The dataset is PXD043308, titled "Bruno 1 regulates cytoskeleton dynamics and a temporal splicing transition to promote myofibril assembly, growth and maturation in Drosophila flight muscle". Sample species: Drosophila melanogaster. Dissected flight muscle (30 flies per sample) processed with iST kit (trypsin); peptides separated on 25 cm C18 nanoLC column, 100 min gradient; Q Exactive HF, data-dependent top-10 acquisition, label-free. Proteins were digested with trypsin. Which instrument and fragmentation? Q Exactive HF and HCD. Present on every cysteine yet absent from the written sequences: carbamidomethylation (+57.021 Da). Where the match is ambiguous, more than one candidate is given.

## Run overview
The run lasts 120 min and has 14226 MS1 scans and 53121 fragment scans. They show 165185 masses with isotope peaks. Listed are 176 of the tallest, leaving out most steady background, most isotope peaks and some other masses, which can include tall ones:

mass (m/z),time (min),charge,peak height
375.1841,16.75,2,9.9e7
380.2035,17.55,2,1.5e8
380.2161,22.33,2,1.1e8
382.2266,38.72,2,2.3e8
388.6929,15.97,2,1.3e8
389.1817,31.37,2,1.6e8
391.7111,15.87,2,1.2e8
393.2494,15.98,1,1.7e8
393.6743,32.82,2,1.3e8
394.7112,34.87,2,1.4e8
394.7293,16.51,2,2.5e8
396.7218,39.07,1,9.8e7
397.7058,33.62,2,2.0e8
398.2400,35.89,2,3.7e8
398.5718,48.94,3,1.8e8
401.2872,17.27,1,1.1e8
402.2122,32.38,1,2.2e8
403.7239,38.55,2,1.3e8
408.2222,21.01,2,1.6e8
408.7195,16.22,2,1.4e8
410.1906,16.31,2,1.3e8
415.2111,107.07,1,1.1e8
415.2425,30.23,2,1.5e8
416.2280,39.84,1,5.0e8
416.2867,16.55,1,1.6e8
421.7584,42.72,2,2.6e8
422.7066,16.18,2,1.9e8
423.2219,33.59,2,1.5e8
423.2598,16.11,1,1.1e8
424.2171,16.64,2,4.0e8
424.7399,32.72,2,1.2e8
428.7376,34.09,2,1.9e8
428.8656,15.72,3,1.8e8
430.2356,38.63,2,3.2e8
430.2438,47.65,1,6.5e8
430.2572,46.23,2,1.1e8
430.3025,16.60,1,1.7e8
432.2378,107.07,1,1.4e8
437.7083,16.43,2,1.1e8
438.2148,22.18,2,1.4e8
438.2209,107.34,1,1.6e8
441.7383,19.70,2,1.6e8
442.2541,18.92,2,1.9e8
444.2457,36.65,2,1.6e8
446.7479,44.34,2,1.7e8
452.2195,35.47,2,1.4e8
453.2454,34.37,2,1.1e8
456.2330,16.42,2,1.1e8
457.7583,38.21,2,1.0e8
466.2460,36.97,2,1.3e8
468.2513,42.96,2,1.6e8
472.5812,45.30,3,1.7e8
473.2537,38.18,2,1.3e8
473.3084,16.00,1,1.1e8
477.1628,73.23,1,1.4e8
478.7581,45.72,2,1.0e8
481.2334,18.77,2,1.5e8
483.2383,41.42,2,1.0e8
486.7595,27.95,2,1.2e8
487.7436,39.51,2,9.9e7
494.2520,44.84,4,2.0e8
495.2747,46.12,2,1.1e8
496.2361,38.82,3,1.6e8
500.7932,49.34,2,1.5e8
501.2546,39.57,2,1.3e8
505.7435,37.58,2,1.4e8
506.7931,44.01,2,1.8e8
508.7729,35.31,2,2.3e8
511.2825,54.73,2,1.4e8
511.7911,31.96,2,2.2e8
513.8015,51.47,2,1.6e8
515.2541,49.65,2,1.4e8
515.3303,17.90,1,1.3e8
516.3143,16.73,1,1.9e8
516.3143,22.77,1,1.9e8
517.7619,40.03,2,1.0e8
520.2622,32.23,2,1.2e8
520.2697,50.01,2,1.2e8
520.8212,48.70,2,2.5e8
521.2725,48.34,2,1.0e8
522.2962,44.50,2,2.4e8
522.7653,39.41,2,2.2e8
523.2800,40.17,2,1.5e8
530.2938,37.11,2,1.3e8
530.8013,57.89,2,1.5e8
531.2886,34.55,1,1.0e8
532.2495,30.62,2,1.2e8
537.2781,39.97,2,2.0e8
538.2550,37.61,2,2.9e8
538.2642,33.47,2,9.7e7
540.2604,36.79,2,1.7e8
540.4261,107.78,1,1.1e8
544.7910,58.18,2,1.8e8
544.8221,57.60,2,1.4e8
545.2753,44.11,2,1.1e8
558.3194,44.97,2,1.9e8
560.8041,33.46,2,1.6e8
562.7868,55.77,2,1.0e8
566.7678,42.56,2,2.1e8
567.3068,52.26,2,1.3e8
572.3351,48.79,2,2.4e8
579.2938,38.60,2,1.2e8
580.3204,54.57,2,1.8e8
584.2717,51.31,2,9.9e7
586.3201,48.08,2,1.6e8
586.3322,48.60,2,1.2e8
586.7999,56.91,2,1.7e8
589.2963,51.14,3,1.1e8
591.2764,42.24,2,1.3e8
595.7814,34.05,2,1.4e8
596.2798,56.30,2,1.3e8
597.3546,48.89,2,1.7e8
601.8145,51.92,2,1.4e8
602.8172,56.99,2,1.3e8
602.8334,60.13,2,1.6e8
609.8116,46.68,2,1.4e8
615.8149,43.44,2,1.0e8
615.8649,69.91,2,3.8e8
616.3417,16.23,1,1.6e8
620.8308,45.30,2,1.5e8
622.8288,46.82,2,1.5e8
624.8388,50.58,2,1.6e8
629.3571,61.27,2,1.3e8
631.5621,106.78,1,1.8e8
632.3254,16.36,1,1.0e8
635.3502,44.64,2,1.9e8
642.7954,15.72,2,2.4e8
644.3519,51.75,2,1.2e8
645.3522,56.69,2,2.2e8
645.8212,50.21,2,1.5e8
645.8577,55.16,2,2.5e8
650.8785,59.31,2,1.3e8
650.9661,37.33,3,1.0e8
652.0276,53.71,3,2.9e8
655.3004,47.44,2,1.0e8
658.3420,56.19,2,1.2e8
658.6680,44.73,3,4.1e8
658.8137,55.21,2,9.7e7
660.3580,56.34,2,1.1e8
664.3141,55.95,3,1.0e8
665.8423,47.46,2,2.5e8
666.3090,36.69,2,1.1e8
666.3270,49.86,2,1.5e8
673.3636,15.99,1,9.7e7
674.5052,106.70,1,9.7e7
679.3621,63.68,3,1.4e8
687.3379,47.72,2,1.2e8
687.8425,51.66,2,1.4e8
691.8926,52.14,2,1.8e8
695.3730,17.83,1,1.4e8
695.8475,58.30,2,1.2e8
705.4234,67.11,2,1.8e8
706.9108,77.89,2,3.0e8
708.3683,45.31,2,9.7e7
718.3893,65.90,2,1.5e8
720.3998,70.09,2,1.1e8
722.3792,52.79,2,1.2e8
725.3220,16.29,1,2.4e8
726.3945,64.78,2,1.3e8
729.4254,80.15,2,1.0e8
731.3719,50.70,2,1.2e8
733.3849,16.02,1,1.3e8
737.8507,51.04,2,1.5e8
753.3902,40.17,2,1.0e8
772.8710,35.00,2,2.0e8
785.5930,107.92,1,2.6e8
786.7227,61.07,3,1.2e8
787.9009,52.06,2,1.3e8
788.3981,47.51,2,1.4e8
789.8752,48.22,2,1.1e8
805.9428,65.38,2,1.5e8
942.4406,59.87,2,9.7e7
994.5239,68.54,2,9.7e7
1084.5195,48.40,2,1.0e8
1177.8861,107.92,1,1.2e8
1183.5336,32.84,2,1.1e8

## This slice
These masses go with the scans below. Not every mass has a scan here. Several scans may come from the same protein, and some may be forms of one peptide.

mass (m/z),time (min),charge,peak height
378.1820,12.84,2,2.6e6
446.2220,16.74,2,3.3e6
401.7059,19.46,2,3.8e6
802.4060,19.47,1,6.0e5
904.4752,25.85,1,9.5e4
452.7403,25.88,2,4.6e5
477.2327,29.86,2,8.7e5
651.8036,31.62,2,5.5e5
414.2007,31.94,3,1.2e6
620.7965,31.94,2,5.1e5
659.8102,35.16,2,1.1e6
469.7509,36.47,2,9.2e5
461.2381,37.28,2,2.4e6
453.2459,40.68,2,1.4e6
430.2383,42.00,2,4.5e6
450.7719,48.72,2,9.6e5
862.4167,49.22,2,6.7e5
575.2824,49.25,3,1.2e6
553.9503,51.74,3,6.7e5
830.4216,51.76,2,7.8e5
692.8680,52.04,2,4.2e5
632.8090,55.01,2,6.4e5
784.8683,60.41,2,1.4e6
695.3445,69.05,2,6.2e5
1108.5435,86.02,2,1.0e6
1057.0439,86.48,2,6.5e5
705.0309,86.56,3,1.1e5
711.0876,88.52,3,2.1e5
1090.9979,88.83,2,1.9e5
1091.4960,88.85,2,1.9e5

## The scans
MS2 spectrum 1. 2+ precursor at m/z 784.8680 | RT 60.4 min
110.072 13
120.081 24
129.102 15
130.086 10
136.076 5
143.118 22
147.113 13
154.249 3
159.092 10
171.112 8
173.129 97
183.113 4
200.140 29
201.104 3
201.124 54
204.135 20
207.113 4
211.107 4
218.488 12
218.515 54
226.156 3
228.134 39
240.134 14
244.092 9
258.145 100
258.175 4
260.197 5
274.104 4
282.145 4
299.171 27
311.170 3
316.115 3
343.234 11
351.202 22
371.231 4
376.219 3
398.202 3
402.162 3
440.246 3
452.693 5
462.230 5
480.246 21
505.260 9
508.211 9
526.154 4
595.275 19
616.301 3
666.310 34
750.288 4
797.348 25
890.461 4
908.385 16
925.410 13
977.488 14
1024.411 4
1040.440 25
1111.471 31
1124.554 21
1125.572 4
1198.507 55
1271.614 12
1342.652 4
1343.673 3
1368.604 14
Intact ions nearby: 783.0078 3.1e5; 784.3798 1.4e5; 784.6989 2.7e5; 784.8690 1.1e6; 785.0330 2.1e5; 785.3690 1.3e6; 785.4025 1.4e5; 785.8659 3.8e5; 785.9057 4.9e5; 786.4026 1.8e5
Peptide: SLGLSADQMADEFGK, near certain, 99%
Marked peaks:
  120.081 F immonium
  129.102 y1-H2O
  130.086 y1-NH3
  143.118 internal LG-CO
  147.113 y1
  171.112 internal LG
  173.129 a2
  183.113 b2-H2O
  201.124 b2
  204.135 y2
  240.134 b3-H2O
  244.092 internal DQ
  258.145 b3
  274.104 internal SAD
  316.115 internal ADE
  343.234 a4
  351.202 y3
  371.231 b4
  402.162 internal SADQ
  440.246 b5-H2O
  462.230 y4-H2O
  480.246 y4
  595.275 y5
  666.310 y6
  797.348 y7
  908.385 y8-NH3
  925.410 y8
  1040.440 y9
  1111.471 y10
  1198.507 y11
  1368.604 y13
Looks chimeric with: NLAFFSTNAVEGTAK/2 at m/z 785.40, with b2 228.134, b3 299.171, y4 376.219, y5 505.260, y9 890.461, y10 977.488, y11 1124.554

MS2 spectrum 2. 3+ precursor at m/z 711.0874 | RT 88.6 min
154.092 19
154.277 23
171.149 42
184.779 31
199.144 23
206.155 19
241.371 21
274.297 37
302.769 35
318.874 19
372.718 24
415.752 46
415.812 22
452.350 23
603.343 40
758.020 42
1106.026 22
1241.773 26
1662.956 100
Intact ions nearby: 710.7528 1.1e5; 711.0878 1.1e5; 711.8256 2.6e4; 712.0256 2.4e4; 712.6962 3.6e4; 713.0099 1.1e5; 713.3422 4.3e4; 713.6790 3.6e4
Peptide: none found

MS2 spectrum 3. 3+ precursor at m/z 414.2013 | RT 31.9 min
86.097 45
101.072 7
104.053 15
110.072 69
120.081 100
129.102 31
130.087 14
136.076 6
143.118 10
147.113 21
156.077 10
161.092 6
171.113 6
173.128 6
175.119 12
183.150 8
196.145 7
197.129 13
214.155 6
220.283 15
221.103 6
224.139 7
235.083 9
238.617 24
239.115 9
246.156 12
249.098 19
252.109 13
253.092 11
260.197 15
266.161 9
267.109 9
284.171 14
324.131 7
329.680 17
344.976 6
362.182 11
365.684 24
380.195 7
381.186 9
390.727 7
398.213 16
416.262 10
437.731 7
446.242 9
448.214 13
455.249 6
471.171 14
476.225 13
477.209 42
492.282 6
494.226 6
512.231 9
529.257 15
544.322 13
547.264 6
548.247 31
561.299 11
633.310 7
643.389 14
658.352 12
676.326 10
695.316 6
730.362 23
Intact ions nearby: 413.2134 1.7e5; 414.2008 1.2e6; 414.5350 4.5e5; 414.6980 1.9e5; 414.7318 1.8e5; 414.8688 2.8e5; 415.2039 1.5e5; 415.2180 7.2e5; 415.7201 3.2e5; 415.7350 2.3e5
Peptide: QIHDAFMNHK, near certain, 99%
Marked peaks:
  86.097 L/I immonium
  101.072 a1
  104.053 M immonium
  110.072 H immonium
  120.081 F immonium
  129.102 y1-H2O
  130.087 y1-NH3
  147.113 y1
  214.155 a2
  224.139 b2-H2O
  238.617 b4-H2O++
  252.109 internal NH
  253.092 internal HD
  266.161 y2-H2O
  284.171 y2
  324.131 internal HDA
  362.182 b3-NH3
  381.186 y3-NH3
  398.213 y3
  476.225 b4-H2O
  477.209 b4-NH3
  494.226 b4
  512.231 y4-NH3
  529.257 y4
  547.264 b5-H2O
  548.247 b5-NH3
  676.326 y5
  695.316 b6-NH3

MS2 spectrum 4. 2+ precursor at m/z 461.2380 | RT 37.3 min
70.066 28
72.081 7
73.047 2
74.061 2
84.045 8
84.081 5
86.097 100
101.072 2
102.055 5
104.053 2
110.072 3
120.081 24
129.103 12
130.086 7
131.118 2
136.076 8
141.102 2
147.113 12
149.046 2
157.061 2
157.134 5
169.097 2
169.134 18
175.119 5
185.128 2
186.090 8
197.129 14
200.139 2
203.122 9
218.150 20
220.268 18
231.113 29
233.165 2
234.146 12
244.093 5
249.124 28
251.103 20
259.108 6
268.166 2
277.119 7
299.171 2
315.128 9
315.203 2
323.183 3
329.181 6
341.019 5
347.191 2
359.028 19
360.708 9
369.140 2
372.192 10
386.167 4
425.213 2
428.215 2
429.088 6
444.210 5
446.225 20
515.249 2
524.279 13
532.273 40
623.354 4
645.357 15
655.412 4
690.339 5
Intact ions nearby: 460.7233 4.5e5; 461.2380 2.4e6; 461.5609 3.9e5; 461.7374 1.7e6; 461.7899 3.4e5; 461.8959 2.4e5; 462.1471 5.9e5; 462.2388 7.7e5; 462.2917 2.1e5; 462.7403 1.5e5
Peptide: EFLANEAK, near certain, 99%
Marked peaks:
  84.045 E-H2O immonium
  84.081 K-NH3 immonium
  86.097 L/I immonium
  102.055 a1
  120.081 F immonium
  129.103 y1-H2O
  130.086 y1-NH3
  147.113 y1
  157.134 internal LA-CO
  185.128 internal LA
  200.139 y2-H2O
  218.150 y2
  244.093 internal NE
  249.124 a2
  259.108 b2-H2O
  277.119 b2
  299.171 internal LAN
  315.128 internal ANE
  323.183 y6++
  329.181 y3-H2O
  347.191 y3
  372.192 b3-H2O
  386.167 internal ANEA
  428.215 internal LANE
  444.210 y4-NH3
  515.249 y5-NH3
  532.273 y5
  645.357 y6

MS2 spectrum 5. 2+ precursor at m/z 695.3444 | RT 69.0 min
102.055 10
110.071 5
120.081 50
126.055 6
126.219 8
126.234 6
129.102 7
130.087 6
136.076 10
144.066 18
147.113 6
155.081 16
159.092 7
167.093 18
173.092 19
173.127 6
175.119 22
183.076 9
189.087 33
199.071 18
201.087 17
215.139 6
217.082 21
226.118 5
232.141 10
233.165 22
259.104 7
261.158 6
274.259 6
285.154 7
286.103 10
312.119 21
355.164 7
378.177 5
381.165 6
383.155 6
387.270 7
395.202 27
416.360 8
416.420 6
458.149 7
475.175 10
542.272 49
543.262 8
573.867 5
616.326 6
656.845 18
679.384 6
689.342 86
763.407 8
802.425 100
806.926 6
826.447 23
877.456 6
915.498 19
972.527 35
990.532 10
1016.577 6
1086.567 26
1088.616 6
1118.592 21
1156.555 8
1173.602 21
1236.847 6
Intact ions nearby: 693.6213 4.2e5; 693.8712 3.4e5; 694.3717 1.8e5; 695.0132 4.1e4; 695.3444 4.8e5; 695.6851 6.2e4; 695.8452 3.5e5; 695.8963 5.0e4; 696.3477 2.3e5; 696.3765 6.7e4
Peptide: DTSNGLLFFYGR, near certain, 99%
Marked peaks:
  120.081 F immonium
  136.076 Y immonium
  175.119 y1
  189.087 a2
  199.071 b2-H2O
  217.082 b2
  232.141 y2
  233.165 internal LF-CO
  259.104 internal SNG
  261.158 internal LF
  285.154 internal NGL
  286.103 b3-H2O
  378.177 y3-NH3
  395.202 y3
  458.149 b5-NH3
  475.175 b5
  542.272 y4
  689.342 y5
  802.425 y6
  915.498 y7
  972.527 y8
  1086.567 y9
  1173.602 y10

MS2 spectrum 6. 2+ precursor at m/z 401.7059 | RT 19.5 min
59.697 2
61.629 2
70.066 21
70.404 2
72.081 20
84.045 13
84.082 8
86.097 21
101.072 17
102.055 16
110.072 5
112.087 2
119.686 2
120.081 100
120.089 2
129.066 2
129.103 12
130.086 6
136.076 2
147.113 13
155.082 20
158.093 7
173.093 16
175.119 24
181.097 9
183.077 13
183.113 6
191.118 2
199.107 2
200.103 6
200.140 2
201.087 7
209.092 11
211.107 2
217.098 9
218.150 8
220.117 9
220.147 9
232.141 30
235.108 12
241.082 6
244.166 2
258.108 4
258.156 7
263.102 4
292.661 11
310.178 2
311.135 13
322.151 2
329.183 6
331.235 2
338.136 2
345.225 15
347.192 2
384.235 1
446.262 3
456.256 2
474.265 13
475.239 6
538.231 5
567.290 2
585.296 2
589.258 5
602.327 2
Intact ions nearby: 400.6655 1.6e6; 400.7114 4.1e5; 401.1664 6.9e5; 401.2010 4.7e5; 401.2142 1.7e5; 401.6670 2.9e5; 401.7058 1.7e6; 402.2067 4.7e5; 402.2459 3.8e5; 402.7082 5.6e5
Peptide: EAQELGR, near certain, 99%
Marked peaks:
  84.045 E-H2O immonium
  86.097 L/I immonium
  101.072 Q immonium
  102.055 a1
  112.087 R-NH3 immonium
  158.093 y1-NH3
  173.093 a2
  175.119 y1
  183.077 b2-H2O
  201.087 b2
  232.141 y2
  292.661 y5-H2O++
  311.135 b3-H2O
  345.225 y3
  456.256 y4-H2O
  474.265 y4
  585.296 y5-NH3
  602.327 y5

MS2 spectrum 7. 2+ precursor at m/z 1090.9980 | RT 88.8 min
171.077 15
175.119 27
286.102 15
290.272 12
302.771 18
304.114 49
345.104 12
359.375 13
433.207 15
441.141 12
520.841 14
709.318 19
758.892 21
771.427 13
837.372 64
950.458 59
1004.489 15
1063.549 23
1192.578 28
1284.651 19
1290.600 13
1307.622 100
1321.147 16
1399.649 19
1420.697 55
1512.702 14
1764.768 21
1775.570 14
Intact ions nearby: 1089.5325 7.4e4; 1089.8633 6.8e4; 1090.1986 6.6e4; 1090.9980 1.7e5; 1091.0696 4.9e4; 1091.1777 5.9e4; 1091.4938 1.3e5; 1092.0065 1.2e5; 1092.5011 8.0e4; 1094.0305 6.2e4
Peptide: STDLDNDIDELIQEFEER, near certain, 99%
Marked peaks:
  171.077 b2-H2O
  175.119 y1
  286.102 b3-H2O
  304.114 b3
  345.104 internal DND
  433.207 y3
  709.318 y5
  837.372 y6
  950.458 y7
  1063.549 y8
  1192.578 y9
  1290.600 y10-NH3
  1307.622 y10
  1420.697 y11
  1764.768 y14

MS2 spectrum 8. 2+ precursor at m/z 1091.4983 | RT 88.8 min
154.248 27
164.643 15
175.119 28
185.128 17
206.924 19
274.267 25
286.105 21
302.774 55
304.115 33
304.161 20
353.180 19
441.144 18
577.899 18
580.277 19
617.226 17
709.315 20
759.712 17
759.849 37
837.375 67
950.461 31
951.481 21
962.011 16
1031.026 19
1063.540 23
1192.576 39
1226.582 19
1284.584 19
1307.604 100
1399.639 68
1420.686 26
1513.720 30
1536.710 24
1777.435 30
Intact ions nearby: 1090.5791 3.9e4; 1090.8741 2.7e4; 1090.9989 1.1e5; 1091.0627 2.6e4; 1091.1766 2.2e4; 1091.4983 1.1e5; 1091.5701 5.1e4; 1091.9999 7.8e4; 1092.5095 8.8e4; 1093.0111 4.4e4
Peptide: STDLDNDIDELIQEFEER selected as M+1, near certain, 98%
Marked peaks:
  175.119 y1
  286.105 b3-H2O
  304.115 b3
  304.161 y2
  580.277 y4
  709.315 y5
  759.849 y12-NH3++
  837.375 y6
  950.461 y7
  1063.540 y8
  1192.576 y9
  1307.604 y10
  1420.686 y11

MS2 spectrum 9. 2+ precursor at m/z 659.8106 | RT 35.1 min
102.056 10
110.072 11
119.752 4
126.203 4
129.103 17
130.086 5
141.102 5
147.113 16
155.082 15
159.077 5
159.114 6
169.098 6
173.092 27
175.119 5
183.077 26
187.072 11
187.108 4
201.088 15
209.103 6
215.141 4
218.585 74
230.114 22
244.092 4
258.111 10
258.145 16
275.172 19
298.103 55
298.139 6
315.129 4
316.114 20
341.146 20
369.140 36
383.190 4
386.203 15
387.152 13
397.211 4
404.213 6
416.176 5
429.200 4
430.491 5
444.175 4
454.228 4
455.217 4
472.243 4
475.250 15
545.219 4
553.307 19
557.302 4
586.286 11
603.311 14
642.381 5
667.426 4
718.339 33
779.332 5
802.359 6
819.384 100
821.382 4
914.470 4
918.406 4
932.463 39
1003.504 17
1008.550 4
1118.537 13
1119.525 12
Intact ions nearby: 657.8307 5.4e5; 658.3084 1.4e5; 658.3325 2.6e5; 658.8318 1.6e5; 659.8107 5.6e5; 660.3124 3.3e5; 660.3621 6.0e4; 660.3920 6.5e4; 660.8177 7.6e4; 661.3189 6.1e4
Peptide: EADALTDQAEQK, near certain, 99%
Marked peaks:
  102.056 a1
  129.103 y1-H2O
  130.086 y1-NH3
  147.113 y1
  159.077 internal AD-CO
  173.092 a2
  183.077 b2-H2O
  187.072 internal AD
  201.088 b2
  215.141 internal LT
  230.114 internal EQ-CO
  244.092 internal DQ
  258.111 internal EQ
  258.145 y2-NH3
  275.172 y2
  298.103 b3-H2O
  315.129 internal DQA
  316.114 b3
  369.140 b4-H2O
  386.203 y3-H2O
  387.152 b4
  404.213 y3
  416.176 internal TDQA
  444.175 internal DQAE
  475.250 y4
  586.286 y5-NH3
  603.311 y5
  718.339 y6
  802.359 y7-NH3
  819.384 y7
  914.470 y8-H2O
  932.463 y8
  1003.504 y9
  1118.537 y10

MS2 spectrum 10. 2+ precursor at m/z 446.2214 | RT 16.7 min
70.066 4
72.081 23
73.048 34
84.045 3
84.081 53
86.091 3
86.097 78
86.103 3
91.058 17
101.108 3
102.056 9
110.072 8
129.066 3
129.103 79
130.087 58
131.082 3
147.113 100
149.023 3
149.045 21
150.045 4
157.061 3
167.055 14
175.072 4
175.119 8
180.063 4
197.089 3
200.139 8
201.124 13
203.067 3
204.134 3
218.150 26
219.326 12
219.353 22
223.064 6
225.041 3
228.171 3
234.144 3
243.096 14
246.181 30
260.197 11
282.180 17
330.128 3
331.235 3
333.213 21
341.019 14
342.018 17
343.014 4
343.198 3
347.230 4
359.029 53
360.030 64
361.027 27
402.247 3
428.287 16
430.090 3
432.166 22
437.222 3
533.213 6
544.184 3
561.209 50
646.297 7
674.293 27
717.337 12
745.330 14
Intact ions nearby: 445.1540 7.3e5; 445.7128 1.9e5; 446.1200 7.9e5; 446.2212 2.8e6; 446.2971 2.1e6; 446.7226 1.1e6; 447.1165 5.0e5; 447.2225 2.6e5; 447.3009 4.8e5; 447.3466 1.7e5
Peptide: RCDELAK, very likely, 95%
Marked peaks:
  84.045 E-H2O immonium
  84.081 K-NH3 immonium
  86.097 L/I immonium
  101.108 K immonium
  102.056 E immonium
  129.103 y1-H2O
  130.087 y1-NH3
  147.113 y1
  200.139 y2-H2O
  201.124 y2-NH3
  218.150 y2
  331.235 y3
  432.166 b3
  533.213 a4
  544.184 b4-NH3
  561.209 b4
  646.297 a5
  674.293 b5
  717.337 a6
  745.330 b6

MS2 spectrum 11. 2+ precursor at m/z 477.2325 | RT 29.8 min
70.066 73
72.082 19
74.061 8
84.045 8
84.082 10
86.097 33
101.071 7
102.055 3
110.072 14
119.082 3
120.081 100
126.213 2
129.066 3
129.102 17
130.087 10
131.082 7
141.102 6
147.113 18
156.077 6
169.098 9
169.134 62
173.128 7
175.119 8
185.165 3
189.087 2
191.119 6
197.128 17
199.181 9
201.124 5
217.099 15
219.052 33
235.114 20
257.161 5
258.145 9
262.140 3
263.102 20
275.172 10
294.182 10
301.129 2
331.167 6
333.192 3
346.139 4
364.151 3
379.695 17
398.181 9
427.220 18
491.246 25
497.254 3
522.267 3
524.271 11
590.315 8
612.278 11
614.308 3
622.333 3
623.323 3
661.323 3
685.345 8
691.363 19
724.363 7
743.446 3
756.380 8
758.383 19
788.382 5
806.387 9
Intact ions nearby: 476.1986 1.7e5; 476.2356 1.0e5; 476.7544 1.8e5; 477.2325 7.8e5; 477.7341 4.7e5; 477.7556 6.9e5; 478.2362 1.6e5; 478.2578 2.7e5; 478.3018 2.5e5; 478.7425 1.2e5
Peptide: FDTVSEQK, near certain, 99%
Marked peaks:
  72.082 V immonium
  74.061 T immonium
  84.045 E-H2O immonium
  84.082 K-NH3 immonium
  101.071 Q immonium
  102.055 E immonium
  120.081 F immonium
  129.102 y1-H2O
  130.087 y1-NH3
  147.113 y1
  257.161 y2-H2O
  258.145 y2-NH3
  263.102 b2
  275.172 y2
  346.139 b3-H2O
  364.151 b3
  491.246 y4
  590.315 y5
  691.363 y6
  788.382 y7-H2O
  806.387 y7

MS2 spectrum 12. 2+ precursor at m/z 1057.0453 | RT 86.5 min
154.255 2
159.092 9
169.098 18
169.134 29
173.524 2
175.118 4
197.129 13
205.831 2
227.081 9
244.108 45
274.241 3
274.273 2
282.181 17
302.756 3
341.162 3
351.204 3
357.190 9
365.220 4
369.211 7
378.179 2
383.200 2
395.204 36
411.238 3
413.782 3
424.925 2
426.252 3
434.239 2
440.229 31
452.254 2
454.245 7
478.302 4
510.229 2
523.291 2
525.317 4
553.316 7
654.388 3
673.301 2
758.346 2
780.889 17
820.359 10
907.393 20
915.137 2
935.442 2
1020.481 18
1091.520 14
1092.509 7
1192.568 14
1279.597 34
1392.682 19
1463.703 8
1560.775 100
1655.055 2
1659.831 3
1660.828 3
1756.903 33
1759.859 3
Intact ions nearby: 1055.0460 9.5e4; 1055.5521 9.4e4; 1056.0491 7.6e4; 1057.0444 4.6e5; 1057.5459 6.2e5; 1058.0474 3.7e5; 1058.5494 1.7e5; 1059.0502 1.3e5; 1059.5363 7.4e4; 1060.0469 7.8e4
Peptide: WGIPVPALSTALSFYDGYR, near certain, 99%
Marked peaks:
  159.092 W immonium
  169.098 internal PA
  169.134 internal PV-CO
  175.118 y1
  197.129 internal PV
  244.108 b2
  282.181 internal PAL
  357.190 b3
  365.220 internal PVPA
  369.211 internal PALS
  378.179 y3-NH3
  395.204 y3
  426.252 a4
  454.245 b4
  478.302 internal PVPAL
  510.229 y4
  525.317 a5
  553.316 b5
  673.301 y5
  780.889 y14++
  820.359 y6
  907.393 y7
  1020.481 y8
  1091.520 y9
  1192.568 y10
  1279.597 y11
  1392.682 y12
  1463.703 y13
  1560.775 y14
  1659.831 y15
  1660.828 y15 isotope
  1756.903 y16

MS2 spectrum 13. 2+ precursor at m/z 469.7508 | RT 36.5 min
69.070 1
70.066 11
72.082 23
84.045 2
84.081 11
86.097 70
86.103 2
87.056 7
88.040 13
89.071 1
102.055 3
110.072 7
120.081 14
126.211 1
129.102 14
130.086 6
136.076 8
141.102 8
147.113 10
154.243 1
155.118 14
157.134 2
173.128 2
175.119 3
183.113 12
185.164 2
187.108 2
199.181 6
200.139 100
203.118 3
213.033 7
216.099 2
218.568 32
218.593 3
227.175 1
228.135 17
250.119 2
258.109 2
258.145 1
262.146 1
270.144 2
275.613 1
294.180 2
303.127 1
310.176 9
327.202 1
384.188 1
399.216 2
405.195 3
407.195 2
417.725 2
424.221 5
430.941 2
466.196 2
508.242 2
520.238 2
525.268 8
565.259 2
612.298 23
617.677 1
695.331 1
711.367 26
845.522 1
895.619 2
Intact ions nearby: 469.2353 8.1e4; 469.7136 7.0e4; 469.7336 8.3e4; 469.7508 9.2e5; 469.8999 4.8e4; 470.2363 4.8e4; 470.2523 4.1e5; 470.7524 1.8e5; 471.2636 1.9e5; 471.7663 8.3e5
Peptide: NIVSTNYK, near certain, 99%
Marked peaks:
  72.082 V immonium
  84.081 K-NH3 immonium
  86.097 L/I immonium
  87.056 a1
  129.102 y1-H2O
  130.086 y1-NH3
  136.076 Y immonium
  147.113 y1
  187.108 internal VS
  200.139 a2
  216.099 internal TN
  228.135 b2
  310.176 y2
  327.202 b3
  407.195 y3-NH3
  424.221 y3
  466.196 internal STNY
  508.242 y4-NH3
  525.268 y4
  612.298 y5
  711.367 y6

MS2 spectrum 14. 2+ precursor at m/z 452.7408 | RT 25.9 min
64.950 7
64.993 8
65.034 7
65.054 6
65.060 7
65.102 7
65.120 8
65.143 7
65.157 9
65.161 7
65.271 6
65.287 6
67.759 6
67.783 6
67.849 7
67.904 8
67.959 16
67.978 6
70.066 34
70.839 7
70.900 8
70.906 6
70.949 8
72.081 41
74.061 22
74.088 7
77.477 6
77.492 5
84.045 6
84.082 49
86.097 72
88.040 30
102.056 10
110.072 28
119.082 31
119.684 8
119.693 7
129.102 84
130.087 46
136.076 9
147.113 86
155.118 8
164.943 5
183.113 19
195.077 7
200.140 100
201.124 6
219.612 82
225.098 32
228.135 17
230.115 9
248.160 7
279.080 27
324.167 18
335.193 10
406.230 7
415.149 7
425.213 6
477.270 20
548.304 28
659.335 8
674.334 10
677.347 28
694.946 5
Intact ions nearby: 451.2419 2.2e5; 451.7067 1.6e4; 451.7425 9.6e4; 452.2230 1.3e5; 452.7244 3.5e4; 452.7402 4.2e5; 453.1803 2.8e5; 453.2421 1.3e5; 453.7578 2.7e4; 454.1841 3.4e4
Peptide: NLEAAASTK, near certain, 99%
Marked peaks:
  74.061 T immonium
  84.045 E-H2O immonium
  84.082 K-NH3 immonium
  86.097 L/I immonium
  102.056 E immonium
  129.102 y1-H2O
  130.087 y1-NH3
  147.113 y1
  200.140 a2
  228.135 b2
  230.115 internal AAS
  248.160 y2
  335.193 y3
  406.230 y4
  477.270 y5
  548.304 y6
  659.335 y7-H2O
  677.347 y7

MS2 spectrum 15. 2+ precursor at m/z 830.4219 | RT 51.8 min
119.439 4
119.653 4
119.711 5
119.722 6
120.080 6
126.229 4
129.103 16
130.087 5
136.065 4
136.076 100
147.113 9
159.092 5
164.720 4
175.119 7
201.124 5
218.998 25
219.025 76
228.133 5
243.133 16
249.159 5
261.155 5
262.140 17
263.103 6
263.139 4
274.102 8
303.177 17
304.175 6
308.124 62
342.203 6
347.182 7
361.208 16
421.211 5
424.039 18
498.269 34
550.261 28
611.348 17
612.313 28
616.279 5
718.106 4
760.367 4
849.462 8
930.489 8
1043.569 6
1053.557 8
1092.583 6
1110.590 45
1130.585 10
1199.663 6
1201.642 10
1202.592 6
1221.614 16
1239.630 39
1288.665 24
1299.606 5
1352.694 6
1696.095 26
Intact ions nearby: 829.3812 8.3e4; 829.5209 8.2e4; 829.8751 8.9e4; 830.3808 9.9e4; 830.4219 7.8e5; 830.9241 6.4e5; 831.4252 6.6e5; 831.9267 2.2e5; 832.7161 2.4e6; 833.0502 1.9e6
Peptide: SGYLEGSQNILHVDK, near certain, 99%
Marked peaks:
  129.103 y1-H2O
  130.087 y1-NH3
  136.076 Y immonium
  147.113 y1
  228.133 internal NI
  243.133 internal LE
  262.140 y2
  274.102 internal EGS
  308.124 b3
  361.208 y3
  421.211 b4
  498.269 y4
  550.261 b5
  611.348 y5
  1053.557 y9
  1092.583 y10-H2O
  1110.590 y10
  1221.614 y11-H2O
  1239.630 y11
  1352.694 y12

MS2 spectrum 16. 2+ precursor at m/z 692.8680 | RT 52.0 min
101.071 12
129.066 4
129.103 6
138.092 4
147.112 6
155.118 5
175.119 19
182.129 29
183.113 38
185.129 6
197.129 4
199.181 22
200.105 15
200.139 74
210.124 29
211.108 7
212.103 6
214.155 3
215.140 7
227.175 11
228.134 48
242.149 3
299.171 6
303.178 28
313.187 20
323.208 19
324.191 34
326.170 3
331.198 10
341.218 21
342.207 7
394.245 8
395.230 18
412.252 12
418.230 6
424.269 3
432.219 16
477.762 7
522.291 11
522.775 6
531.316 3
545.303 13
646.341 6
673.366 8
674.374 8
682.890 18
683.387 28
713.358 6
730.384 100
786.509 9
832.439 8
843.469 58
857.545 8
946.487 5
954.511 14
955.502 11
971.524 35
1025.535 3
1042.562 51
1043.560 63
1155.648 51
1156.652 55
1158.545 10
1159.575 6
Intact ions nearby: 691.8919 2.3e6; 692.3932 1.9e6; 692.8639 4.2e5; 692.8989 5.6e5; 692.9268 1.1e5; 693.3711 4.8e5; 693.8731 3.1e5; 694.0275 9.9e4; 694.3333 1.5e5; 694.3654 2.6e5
Peptide: LLDPNSVDLSPSK, very likely, 90%
Marked peaks:
  129.103 y1-H2O
  147.112 y1
  199.181 a2
  227.175 b2
  313.187 y3-H2O
  324.191 b3-H2O
  331.198 y3
  342.207 b3
  418.230 y4
  531.316 y5
  646.341 y6
  832.439 y8
  946.487 y9
  1025.535 y10-H2O
  1158.545 y11
Looks chimeric with: QVLAQIGQIEQR/2 at m/z 691.89, with y1 175.119, b2 228.134, y2 303.178, b3 341.218, b4 412.252, y3 432.219, y4 545.303, y5 673.366, y6 730.384, y7 843.469, y8 971.524, y9 1042.562, y10 1155.648

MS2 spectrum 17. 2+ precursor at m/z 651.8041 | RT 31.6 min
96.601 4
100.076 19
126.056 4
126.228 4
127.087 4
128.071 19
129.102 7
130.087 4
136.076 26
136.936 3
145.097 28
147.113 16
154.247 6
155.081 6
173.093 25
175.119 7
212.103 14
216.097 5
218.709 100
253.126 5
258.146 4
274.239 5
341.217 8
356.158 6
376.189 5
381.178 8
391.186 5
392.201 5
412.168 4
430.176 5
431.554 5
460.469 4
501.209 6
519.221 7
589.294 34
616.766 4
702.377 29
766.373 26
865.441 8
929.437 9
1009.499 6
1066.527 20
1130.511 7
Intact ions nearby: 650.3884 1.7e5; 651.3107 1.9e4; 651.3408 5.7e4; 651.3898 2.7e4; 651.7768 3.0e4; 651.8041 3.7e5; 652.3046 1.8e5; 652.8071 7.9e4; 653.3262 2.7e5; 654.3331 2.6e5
Peptide: ATGGSYIGSQSM[Oxidation]K, very likely, 90%
Marked peaks:
  129.102 y1-H2O
  130.087 y1-NH3
  136.076 Y immonium
  145.097 a2
  147.113 y1
  155.081 b2-H2O
  173.093 b2
  212.103 b3-H2O
  216.097 internal TGG
  258.146 internal IGS
  356.158 b5-H2O
  381.178 y3
  519.221 b6-H2O
  589.294 y6-CH4SO
  702.377 y7-CH4SO
  766.373 y7
  865.441 y8-CH4SO
  929.437 y8
  1009.499 y10-CH4SO
  1130.511 y11

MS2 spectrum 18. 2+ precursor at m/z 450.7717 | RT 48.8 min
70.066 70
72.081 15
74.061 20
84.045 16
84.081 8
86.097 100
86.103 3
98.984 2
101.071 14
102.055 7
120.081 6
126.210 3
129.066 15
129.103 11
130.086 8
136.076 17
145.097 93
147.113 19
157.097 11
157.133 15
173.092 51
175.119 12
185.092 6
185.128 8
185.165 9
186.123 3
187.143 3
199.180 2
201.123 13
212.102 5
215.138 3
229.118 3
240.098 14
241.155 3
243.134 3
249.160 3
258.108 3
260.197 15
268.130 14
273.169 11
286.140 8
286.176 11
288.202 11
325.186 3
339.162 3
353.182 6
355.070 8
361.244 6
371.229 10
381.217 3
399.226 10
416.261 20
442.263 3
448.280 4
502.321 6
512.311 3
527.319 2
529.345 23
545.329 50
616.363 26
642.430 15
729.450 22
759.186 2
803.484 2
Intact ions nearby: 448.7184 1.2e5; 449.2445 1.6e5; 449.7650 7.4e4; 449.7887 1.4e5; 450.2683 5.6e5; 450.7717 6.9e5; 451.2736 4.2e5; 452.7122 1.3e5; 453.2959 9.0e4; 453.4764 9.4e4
Peptide: PSTILELK, very likely, 95%
Marked peaks:
  70.066 P immonium
  74.061 T immonium
  84.045 E-H2O immonium
  84.081 K-NH3 immonium
  86.097 L/I immonium
  102.055 E immonium
  129.103 y1-H2O
  130.086 y1-NH3
  147.113 y1
  157.097 a2
  185.092 b2
  260.197 y2
  268.130 b3-H2O
  286.140 b3
  371.229 y3-H2O
  381.217 b4-H2O
  399.226 b4
  442.263 precursor-NH3++
  502.321 y4
  512.311 b5
  803.484 y7

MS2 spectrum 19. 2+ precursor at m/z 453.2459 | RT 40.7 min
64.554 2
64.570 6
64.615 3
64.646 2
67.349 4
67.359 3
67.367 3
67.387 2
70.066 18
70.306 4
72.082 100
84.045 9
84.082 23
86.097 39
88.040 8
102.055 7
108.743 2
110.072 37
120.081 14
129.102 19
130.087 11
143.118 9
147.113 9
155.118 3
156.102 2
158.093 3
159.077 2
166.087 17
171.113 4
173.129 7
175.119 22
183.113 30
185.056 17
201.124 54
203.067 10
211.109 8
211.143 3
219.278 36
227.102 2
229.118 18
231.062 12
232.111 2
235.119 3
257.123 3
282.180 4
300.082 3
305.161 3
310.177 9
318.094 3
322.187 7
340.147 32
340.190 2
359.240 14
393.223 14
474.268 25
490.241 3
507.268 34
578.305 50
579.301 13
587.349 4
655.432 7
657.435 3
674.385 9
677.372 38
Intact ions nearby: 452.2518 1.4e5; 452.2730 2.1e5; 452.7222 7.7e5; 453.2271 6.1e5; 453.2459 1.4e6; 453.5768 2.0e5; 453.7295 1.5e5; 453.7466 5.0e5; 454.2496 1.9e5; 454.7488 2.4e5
Peptide: EVVANAFR, near certain, 99%
Marked peaks:
  72.082 V immonium
  84.045 E-H2O immonium
  102.055 a1
  120.081 F immonium
  143.118 internal VA-CO
  158.093 y1-NH3
  171.113 internal VA
  175.119 y1
  201.124 a2
  211.109 b2-H2O
  229.118 b2
  257.123 internal ANA
  305.161 y2-NH3
  310.177 b3-H2O
  322.187 y2
  393.223 y3
  490.241 y4-NH3
  507.268 y4
  578.305 y5
  677.372 y6

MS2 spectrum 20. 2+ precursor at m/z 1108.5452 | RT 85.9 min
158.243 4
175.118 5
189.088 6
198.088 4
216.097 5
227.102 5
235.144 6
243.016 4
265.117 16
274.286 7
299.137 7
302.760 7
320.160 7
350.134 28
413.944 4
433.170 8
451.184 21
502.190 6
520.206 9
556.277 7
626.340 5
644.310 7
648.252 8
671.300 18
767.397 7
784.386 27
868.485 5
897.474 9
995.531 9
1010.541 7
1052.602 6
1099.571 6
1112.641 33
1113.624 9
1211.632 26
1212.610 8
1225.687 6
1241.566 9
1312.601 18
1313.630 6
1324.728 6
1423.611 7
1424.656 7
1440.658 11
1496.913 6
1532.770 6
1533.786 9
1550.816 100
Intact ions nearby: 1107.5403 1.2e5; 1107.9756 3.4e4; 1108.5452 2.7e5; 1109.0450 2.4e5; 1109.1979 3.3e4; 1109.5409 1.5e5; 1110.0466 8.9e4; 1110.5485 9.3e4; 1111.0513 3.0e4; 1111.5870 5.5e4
Peptide: DAYTSQPELSNLLLDDFFK, near certain, 99%
Marked peaks:
  189.088 internal TS
  198.088 internal SQ-H2O
  216.097 internal SQ
  227.102 internal PE
  265.117 internal YT
  350.134 b3
  433.170 b4-H2O
  451.184 b4
  520.206 b5-H2O
  556.277 y4
  648.252 b6-H2O
  671.300 y5
  767.397 y13-NH3++
  784.386 y6
  897.474 y7
  1010.541 y8
  1211.632 y10
  1324.728 y11
  1533.786 y13-NH3
  1550.816 y13

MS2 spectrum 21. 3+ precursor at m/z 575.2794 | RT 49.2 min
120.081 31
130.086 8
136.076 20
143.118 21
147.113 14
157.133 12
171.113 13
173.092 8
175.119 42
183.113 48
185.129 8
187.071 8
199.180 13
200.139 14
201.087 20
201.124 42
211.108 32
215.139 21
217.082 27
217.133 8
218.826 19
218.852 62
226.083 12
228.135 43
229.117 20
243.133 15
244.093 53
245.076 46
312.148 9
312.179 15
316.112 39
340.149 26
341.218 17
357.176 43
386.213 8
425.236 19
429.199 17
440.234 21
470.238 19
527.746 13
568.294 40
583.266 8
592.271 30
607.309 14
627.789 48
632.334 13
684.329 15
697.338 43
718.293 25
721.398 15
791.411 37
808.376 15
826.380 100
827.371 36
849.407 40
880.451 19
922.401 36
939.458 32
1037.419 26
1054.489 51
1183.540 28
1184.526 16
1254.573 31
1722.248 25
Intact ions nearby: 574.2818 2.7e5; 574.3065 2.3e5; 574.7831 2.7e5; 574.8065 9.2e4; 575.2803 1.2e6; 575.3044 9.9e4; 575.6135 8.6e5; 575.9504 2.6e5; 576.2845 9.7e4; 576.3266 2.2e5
Peptide: LNELAEDIEEQQHR, near certain, 99%
Marked peaks:
  157.133 internal LA-CO
  173.092 internal AE-CO
  175.119 y1
  185.129 internal LA
  200.139 a2
  201.087 internal AE
  201.124 internal DI-CO
  211.108 b2-NH3
  215.139 internal EL-CO
  217.082 internal ED-CO
  226.083 internal NE-H2O
  228.135 b2
  229.117 internal DI
  243.133 internal EL
  244.093 internal NE
  245.076 internal ED
  312.179 y2
  316.112 internal AED
  340.149 b3-NH3
  357.176 b3
  429.199 internal LAED
  440.234 y3
  470.238 y7++
  527.746 y8++
  568.294 y4
  583.266 y9-H2O++
  592.271 y9++
  627.789 y10++
  684.329 y11++
  697.338 y5
  808.376 y6-H2O
  826.380 y6
  880.451 b8-H2O
  939.458 y7
  1054.489 y8
  1183.540 y9
  1254.573 y10

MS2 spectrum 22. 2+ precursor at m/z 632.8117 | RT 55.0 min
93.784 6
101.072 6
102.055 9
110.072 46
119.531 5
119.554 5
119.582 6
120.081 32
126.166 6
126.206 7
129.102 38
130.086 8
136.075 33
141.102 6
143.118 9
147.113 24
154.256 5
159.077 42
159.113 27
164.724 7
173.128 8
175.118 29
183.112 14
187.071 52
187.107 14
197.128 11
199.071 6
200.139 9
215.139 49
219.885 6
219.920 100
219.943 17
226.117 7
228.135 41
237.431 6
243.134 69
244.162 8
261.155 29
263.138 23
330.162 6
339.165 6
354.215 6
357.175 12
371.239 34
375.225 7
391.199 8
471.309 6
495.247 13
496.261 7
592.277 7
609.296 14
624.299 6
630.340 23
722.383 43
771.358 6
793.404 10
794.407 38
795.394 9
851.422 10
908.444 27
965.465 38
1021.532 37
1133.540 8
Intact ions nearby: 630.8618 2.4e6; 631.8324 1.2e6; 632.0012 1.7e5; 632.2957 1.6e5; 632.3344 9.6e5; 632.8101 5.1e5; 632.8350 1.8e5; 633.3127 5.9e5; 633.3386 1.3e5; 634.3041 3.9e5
Peptide: DALNELNSFNK, near certain, 99%
Marked peaks:
  102.055 E immonium
  120.081 F immonium
  129.102 y1-H2O
  130.086 y1-NH3
  147.113 y1
  159.077 a2
  187.071 b2
  261.155 y2
  339.165 internal LNE-H2O
  357.175 internal LNE
  391.199 y3-NH3
  495.247 y4
  592.277 y5-NH3
  609.296 y5
  624.299 precursor-NH3++
  722.383 y6
  851.422 y7
  965.465 y8

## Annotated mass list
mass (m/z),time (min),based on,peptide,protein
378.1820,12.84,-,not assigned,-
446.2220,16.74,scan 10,RCDELAK,Pgd
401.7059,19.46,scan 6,EAQELGR,Prosbeta5
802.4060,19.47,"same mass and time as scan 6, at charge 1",EAQELGR,Prosbeta5
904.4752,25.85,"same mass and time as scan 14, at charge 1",NLEAAASTK,LanA
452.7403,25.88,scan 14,NLEAAASTK,LanA
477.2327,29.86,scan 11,FDTVSEQK,LanA
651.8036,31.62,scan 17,ATGGSYIGSQSM[Oxidation]K,Prosbeta5
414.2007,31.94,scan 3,QIHDAFMNHK,osi
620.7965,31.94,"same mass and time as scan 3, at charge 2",QIHDAFMNHK,osi
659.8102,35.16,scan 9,EADALTDQAEQK,LanA
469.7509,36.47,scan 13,NIVSTNYK,LanA
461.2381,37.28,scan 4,EFLANEAK,Pgd
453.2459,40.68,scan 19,EVVANAFR,Pgd
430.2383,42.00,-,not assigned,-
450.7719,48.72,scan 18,PSTILELK,LanA
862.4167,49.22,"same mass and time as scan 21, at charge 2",LNELAEDIEEQQHR,LanA
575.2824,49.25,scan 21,LNELAEDIEEQQHR,LanA
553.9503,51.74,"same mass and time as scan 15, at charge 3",SGYLEGSQNILHVDK,LanA
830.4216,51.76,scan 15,SGYLEGSQNILHVDK,LanA
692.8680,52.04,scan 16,LLDPNSVDLSPSK,LanA
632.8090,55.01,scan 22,DALNELNSFNK,LanA
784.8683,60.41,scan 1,SLGLSADQMADEFGK,Pgd
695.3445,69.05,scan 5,DTSNGLLFFYGR,LanA
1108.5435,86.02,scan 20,DAYTSQPELSNLLLDDFFK,Pgd
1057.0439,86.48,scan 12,WGIPVPALSTALSFYDGYR,Pgd
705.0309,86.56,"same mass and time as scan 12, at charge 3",WGIPVPALSTALSFYDGYR,Pgd
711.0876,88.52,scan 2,not assigned,-
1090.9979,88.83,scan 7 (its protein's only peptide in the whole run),STDLDNDIDELIQEFEER,Ssu72 (rests on one peptide)
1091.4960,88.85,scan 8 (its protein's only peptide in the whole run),STDLDNDIDELIQEFEER selected as M+1,Ssu72 (rests on one peptide)

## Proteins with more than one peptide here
- Scans 1, 4, 10, 12, 19 and 20: 6 peptides of 6-phosphogluconate dehydrogenase, decarboxylating (Pgd, P41572). These scans cover residues 42-49, 113-119, 207-221, 376-394 and 406-432 of its 481 residues.
- Scans 5, 9, 11, 13, 14, 15, 16, 18, 21 and 22: 10 peptides of Laminin subunit alpha (LanA, Q00174). These scans cover residues 2166-2178, 2243-2251, 2351-2358, 2391-2401, 2416-2427, 2629-2642, 2679-2686, 2794-2808, 2910-2921 and 3601-3608 of its 3712 residues.
- Scans 6 and 17: 2 peptides of Proteasome subunit beta (Prosbeta5, Q9NHX7). These scans cover residues 93-105 and 224-230 of its 282 residues.